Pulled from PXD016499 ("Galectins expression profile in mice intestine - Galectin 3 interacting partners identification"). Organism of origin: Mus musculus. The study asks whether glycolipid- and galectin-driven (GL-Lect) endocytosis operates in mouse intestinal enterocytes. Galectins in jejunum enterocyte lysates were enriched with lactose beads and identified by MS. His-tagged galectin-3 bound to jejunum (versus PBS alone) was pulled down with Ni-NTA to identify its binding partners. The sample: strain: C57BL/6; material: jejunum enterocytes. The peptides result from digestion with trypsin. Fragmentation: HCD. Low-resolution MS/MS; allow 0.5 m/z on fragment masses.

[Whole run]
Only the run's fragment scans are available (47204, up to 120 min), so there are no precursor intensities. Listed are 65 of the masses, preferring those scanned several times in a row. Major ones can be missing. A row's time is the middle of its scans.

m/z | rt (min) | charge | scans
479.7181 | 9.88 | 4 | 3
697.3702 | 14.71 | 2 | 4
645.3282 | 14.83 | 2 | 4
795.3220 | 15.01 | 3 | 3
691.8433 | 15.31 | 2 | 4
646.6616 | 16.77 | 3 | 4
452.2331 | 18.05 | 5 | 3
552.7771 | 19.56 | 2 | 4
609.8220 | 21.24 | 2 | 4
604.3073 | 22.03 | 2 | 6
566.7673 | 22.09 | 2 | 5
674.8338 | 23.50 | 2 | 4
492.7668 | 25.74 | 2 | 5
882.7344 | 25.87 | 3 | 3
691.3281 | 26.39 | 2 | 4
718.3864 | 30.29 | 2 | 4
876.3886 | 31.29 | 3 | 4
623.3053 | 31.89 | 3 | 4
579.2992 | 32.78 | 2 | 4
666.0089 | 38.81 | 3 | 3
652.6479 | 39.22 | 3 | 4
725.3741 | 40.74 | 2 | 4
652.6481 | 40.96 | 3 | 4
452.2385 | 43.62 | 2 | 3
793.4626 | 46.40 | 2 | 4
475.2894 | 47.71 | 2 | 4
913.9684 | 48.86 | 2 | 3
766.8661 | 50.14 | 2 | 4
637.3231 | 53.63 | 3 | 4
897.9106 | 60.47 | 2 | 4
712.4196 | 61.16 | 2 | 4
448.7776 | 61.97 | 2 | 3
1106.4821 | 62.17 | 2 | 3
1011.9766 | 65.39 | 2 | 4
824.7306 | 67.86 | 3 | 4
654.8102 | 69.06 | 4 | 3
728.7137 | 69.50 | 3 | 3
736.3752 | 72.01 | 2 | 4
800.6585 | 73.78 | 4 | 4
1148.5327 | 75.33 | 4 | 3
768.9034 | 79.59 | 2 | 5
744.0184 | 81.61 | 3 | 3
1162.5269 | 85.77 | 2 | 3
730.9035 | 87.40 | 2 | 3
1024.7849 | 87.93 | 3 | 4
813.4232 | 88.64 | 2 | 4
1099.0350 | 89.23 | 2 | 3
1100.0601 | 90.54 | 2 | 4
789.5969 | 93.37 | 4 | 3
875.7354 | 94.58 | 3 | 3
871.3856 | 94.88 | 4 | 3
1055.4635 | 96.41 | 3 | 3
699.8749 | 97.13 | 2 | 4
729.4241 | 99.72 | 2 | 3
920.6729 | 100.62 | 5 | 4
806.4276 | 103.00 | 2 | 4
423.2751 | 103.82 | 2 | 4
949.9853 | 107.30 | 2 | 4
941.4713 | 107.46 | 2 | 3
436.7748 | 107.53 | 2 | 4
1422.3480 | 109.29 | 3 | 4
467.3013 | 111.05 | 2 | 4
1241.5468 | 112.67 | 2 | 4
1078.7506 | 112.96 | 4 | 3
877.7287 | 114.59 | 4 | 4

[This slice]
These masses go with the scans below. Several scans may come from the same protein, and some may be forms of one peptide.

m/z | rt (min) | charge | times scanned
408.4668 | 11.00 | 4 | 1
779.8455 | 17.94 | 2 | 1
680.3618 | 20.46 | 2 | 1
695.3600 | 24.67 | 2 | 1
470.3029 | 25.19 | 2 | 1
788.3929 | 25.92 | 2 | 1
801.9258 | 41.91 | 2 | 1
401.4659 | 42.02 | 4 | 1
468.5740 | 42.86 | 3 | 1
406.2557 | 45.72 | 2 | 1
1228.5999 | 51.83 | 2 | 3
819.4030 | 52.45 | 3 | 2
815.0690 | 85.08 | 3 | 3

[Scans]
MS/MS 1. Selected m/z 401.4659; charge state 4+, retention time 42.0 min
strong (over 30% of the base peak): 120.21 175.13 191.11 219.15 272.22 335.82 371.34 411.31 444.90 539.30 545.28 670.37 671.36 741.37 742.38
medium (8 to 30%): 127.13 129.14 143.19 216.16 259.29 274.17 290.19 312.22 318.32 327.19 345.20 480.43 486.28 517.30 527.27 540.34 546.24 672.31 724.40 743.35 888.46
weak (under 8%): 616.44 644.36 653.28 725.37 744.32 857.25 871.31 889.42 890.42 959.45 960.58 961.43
Fragment matches:
  175.13 y1+ +R
  274.17 y2+ +V
  411.31 y3+ +H
  539.30 y4+ +Q
  670.37 y5+ +M
  335.82 y5++
  741.37 y6+ +A
  371.34 y6++
  888.46 y7+ +F
  444.90 y7++
  959.45 y8+ +A
  480.43 y8++
  216.16 b2+ +SK
  345.20 b3+ +E
  545.28 b5+ +SL
  644.36 b6+ +V
  653.28 y5-NH3+
  724.40 y6-NH3+
  327.19 b3-H2O+
  527.27 b5-H2O+
  517.30 a5+
  616.44 a6+
  120.21 immonium F
  540.34 y4+ iso1
  546.24 b5+ iso1
  671.36 y5+ iso1
  725.37 y6-NH3+ iso1
  742.38 y6+ iso1
  889.42 y7+ iso1
  960.58 y8+ iso1
Call: SKESLVAFAMQHVR (prob. 0.99)

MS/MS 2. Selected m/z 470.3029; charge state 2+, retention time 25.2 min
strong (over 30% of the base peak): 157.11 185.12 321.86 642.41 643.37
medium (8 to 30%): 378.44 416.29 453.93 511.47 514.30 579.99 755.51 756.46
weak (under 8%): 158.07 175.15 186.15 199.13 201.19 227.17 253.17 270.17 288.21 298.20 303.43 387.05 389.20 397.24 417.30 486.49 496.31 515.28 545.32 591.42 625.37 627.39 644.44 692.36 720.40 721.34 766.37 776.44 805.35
Fragment matches:
  416.29 y3+ +LRK
  545.32 y4+ +E
  642.41 y5+ +P
  321.86 y5++
  755.51 y6+ +L
  378.44 y6++
  185.12 b2+ +AL
  298.20 b3+ +L
  625.37 y5-NH3+
  776.44 b7-NH3+
  157.11 a2+
  270.17 a3+
  496.31 a5+
  643.37 y5+ iso1
  756.46 y6+ iso1
Call: ALLPELRK (prob. 0.99)

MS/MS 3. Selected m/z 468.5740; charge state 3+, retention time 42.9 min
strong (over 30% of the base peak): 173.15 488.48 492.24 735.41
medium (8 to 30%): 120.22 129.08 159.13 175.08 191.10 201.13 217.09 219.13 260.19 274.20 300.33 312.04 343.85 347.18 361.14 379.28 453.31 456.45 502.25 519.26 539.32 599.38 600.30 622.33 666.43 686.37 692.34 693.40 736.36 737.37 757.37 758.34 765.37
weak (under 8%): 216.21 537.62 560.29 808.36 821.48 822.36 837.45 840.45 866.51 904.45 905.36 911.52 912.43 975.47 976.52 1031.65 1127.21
Against scan 1, this peptide measures about 199.13 Da lighter. Recurring here: that scan's y1+, y2+ and y4+.
Fragment matches:
  175.08 y1+ +R
  274.20 y2+ +V
  539.32 y4+ +QH
  686.37 y5+ +M(ox)
  343.85 y5++
  757.37 y6+ +A
  379.28 y6++
  904.45 y7+ +F
  488.48 y8++ +A
  537.62 y9++ +V
  217.09 b2+ +ES
  312.04 b3-H2O+
  976.52 b9-NH3+
  120.22 immonium F
  758.34 y6+ iso1
  905.36 y7+ iso1
Call: ESLVAFAM(ox)QHVR (prob. 0.99)

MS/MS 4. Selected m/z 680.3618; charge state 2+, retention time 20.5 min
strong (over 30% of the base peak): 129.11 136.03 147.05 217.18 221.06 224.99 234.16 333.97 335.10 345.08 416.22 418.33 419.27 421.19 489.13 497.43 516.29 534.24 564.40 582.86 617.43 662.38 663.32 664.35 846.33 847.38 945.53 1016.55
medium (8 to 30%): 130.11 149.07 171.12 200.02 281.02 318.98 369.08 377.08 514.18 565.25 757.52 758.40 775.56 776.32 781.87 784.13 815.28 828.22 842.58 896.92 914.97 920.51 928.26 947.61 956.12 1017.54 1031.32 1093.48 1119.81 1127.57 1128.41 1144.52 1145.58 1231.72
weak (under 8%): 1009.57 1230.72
Fragment matches:
  147.05 y1+ +K
  489.13 y3+ +RW
  617.43 y5+ +GA
  1031.32 y8+ +WDL
  516.29 y8++
  1144.52 y9+ +L
  1231.72 y10+ +S
  514.18 b9++
  129.11 y1-H2O+
  1127.57 y9-NH3+
  1009.57 b9-H2O+
  1145.58 y9+ iso1
Call: QSLWDLGARWK (prob. 0.80)

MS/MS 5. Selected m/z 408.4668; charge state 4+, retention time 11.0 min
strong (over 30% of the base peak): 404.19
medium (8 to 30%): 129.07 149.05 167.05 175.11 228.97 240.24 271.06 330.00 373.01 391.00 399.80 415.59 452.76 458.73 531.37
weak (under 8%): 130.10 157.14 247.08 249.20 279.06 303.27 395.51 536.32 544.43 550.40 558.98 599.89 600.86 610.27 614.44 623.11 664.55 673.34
Fragment matches:
  175.11 y1+ +R
  404.19 y3+ +ND
  373.01 y7++
  550.40 b11++
  157.14 y1-H2O+
  129.07 a1+ or b2++
Call: RVVCKNVSGGVQNDR (prob. 0.90)

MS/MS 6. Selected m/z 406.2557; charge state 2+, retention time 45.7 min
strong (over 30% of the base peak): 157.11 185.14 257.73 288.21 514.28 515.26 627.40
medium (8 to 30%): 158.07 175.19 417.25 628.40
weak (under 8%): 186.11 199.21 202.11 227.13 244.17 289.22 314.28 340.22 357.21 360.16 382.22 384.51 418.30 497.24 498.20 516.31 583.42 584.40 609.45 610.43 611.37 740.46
Compared with scan 2, the neutral mass is about 128.09 Da lighter. Recurring here: scan 2's b2+. Moved by the same mass, divided by the ion's charge: that scan's y3+ to 288.21 (y2+ here), y4+ to 417.25 (y3+ here), y5+ to 514.28 (y4+ here), y5++ to 257.73 (y4++ here), y6+ to 627.40 (y5+ here).
Fragment matches:
  175.19 y1+ +R
  288.21 y2+ +L
  417.25 y3+ +E
  514.28 y4+ +P
  257.73 y4++
  627.40 y5+ +L
  314.28 y5++
  185.14 b2+ +AL
  497.24 y4-NH3+
  610.43 y5-NH3+
  157.11 a2+
  418.30 y3+ iso1
  498.20 y4-NH3+ iso1
  515.26 y4+ iso1
  611.37 y5-NH3+ iso1
  628.40 y5+ iso1
Call: ALLPELR (prob. 0.98)

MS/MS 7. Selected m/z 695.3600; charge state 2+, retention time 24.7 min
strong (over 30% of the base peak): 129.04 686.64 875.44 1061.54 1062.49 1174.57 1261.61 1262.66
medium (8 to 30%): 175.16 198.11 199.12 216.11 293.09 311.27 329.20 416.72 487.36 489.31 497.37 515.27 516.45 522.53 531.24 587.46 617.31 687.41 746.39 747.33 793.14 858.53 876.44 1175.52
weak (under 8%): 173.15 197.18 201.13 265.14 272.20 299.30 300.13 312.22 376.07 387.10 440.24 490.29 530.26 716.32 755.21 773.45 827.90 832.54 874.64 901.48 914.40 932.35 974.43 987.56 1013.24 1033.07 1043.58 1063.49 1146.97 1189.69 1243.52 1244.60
Fragment matches:
  175.16 y1+ +R
  376.07 y3+ +NS
  489.31 y4+ +I
  617.31 y5+ +Q
  746.39 y6+ +E
  875.44 y7+ +E
  1061.54 y8+ +W
  531.24 y8++
  1174.57 y9+ +I
  1261.61 y10+ +S
  216.11 b2+ +KS
  329.20 b3+ +I
  515.27 b4+ +W
  773.45 b6+ +EE
  901.48 b7+ +Q
  300.13 y5-H2O++
  1043.58 y8-H2O+
  1243.52 y10-H2O+
  1244.60 y10-NH3+
  198.11 b2-H2O+
  199.12 b2-NH3+
  311.27 b3-H2O+
  497.37 b4-H2O+
  487.36 a4+
  686.64 p-H2O++
  490.29 y4+ iso1
  747.33 y6+ iso1
  876.44 y7+ iso1
  1062.49 y8+ iso1
  1175.52 y9+ iso1
  1262.66 y10+ iso1
Call: KSIWEEQINSR (prob. 0.99)

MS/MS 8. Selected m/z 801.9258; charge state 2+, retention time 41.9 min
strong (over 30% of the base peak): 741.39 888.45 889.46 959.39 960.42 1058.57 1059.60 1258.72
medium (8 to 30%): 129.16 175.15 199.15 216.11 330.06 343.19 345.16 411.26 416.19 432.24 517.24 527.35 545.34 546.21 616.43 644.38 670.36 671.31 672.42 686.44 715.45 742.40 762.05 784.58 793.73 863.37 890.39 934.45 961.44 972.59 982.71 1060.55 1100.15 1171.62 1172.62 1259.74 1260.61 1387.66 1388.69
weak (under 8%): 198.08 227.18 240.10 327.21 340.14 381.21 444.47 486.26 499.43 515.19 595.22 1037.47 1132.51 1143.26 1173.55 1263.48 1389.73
Same neutral mass as scan 1, in a different charge state and at about the same time. Shared peaks include that scan's b5+, b6+, y1+, y3+, y5+, y6+, y7+ and y8+.
Fragment matches:
  175.15 y1+ +R
  411.26 y3+ +HV
  670.36 y5+ +MQ
  741.39 y6+ +A
  888.45 y7+ +F
  959.39 y8+ +A
  1058.57 y9+ +V
  1171.62 y10+ +L
  1258.72 y11+ +S
  1387.66 y12+ +E
  216.11 b2+ +SK
  345.16 b3+ +E
  432.24 b4+ +S
  545.34 b5+ +L
  644.38 b6+ +V
  715.45 b7+ +A
  198.08 b2-H2O+
  199.15 b2-NH3+
  327.21 b3-H2O+
  527.35 b5-H2O+
  517.24 a5+
  616.43 a6+
  546.21 b5+ iso1
  671.31 y5+ iso1
  960.42 y8+ iso1
  1059.60 y9+ iso1
  1259.74 y11+ iso1
  1388.69 y12+ iso1
Call: SKESLVAFAMQHVR (prob. 0.99)

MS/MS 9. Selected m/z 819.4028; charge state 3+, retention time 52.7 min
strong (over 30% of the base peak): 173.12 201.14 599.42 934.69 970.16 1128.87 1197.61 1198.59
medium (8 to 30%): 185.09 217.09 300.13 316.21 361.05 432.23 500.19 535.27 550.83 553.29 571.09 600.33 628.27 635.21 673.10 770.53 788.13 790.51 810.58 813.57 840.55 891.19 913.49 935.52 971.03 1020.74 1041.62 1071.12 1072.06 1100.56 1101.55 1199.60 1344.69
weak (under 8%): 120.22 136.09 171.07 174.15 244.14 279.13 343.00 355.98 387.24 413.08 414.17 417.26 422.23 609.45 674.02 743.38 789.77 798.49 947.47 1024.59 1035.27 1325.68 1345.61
Fragment matches:
  432.23 y3+ +REK
  217.09 y3++
  1100.56 y10+
  550.83 y10++
  1197.61 y11+ +P
  599.42 y11++
  1344.69 y12+ +F
  673.10 y12++
  840.55 y15++ +TAY
  891.19 y16++ +T
  934.69 y17++ +S
  970.16 y18++ +A
  1020.74 y19++ +T
  1071.12 y20++ +T
  1128.87 y21++ +D
  201.14 b2+ +SL
  316.21 b3+ +D
  417.26 b4+ +T
  500.19 b5-H2O+
  173.12 a2+
  813.57 p-H2O+++
  120.22 immonium F
  136.09 immonium Y
  1101.55 y10+ iso1
  1198.59 y11+ iso1
  1345.61 y12+ iso1
Call: SLDTTASTTAYFPPGATLNDREK (prob. 0.99)

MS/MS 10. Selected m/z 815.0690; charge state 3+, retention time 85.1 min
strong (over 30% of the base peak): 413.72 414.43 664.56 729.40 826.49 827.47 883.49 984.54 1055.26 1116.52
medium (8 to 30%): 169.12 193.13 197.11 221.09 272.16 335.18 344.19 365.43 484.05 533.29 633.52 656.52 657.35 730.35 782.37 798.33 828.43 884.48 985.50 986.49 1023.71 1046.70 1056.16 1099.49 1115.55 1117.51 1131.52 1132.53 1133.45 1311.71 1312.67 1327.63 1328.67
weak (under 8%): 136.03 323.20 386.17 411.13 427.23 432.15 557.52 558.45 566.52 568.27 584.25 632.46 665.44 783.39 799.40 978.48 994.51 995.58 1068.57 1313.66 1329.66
Fragment matches: no ion series assigned
Call: unidentified

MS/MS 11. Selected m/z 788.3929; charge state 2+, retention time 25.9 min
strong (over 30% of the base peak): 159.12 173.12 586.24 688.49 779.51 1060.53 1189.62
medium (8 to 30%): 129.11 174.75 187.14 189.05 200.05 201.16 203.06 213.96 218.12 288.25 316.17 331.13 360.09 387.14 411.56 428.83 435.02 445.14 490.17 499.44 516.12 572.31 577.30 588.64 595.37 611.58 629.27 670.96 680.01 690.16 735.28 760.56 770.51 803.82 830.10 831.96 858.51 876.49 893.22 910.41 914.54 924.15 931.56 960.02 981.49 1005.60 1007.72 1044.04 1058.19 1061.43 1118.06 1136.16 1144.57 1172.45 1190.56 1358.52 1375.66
Fragment matches:
  218.12 y2+ +AK
  690.16 y6+
  931.56 y8+ +QI
  1060.53 y9+ +E
  1189.62 y10+ +E
  595.37 y10++
  1375.66 y11+ +W
  688.49 y11++
  201.16 b2+ +SI
  387.14 b3+ +W
  516.12 b4+ +E
  1358.52 b11+
  129.11 y1-H2O+
  316.17 y3-NH3+
  914.54 y8-NH3+
  586.24 y10-H2O++
  173.12 a2+
  779.51 p-H2O++
  159.12 immonium W
  1061.43 y9+ iso1
  1190.56 y10+ iso1
Call: SIWEEQINSRDAK (prob. 0.99)

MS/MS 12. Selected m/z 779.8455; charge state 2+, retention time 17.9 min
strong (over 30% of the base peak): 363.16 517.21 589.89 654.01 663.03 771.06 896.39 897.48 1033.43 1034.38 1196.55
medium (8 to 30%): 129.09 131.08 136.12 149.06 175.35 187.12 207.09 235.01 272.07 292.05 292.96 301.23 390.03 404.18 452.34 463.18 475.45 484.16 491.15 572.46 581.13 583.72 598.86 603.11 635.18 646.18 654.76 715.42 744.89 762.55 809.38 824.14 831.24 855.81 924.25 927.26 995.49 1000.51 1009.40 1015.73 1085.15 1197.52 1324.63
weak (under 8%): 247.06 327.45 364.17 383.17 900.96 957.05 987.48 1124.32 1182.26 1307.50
Fragment matches:
  809.38 y6+
  896.39 y7+ +S
  1033.43 y8+ +H
  517.21 y8++
  1196.55 y9+ +Y
  598.86 y9++
  1324.63 y10+ +Q
  663.03 y10++
  235.01 b2+ +AY
  363.16 b3+ +Q
  272.07 y2-NH3+
  589.89 y9-H2O++
  1307.50 y10-NH3+
  654.01 y10-H2O++
  1009.40 b8-H2O+
  207.09 a2+
  646.18 b5-NH3+ or y5+
  771.06 p-H2O++
  136.12 immonium Y
  364.17 b3+ iso1
  897.48 y7+ iso1
  1034.38 y8+ iso1
  1197.52 y9+ iso1
Call: AYQYHSYNGWNR (prob. 0.99)

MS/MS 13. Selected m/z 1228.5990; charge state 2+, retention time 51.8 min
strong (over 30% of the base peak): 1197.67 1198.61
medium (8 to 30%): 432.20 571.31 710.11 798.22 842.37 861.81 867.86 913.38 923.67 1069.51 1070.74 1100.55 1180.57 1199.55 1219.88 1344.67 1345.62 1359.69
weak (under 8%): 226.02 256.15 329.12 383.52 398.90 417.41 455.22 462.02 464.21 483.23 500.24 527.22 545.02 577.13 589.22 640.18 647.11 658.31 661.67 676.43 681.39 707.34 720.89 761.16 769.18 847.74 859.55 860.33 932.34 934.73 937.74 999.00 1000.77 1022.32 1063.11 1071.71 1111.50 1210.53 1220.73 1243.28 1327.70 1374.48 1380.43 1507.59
The same neutral mass as scan 9, in a different charge state. Shared peaks include scan 9's y3+, y10+, y11+ and y12+.
Fragment matches:
  432.20 y3+ +REK
  1100.55 y10+
  1197.67 y11+ +P
  1344.67 y12+ +F
  589.22 b6+
  676.43 b7+ +S
  1180.57 y11-NH3+
  1327.70 y12-NH3+
  500.24 b5-H2O+
  571.31 b6-H2O+
  658.31 b7-H2O+
  1219.88 p-H2O++
  1198.61 y11+ iso1
  1345.62 y12+ iso1
Call: SLDTTASTTAYFPPGATLNDREK (prob. 0.90)

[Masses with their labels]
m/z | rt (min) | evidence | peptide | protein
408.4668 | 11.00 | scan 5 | RVVCKNVSGGVQNDR | Rhot2
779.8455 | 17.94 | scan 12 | AYQYHSYNGWNR | Dnajc10
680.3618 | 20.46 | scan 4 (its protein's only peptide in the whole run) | QSLWDLGARWK (uncertain) | Azgp1, if the peptide is right (rests on one peptide)
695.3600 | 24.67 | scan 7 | KSIWEEQINSR | Dnajc10
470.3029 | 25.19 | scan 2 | ALLPELRK | Dnajc10
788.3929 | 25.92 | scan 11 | SIWEEQINSRDAK | Dnajc10
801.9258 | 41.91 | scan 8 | SKESLVAFAMQHVR | Dnajc10
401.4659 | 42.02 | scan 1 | SKESLVAFAMQHVR | Dnajc10
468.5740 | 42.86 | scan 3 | ESLVAFAM(ox)QHVR | Dnajc10
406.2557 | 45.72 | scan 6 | ALLPELR | Dnajc10 (or a close relative)
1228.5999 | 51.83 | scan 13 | SLDTTASTTAYFPPGATLNDREK | Dnajc10
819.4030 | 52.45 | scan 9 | SLDTTASTTAYFPPGATLNDREK | Dnajc10
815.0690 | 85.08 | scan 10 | unknown | -

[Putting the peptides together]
- Scans 1, 2, 3, 6, 7, 8, 9, 11, 12 and 13: 8 peptides of DnaJ homolog subfamily C member 10 (Dnajc10, Q9DC23). These scans cover residues 221-234, 303-325, 485-492, 644-655 and 756-769 of its 793 residues. 1 of the peptides could also come from a close relative.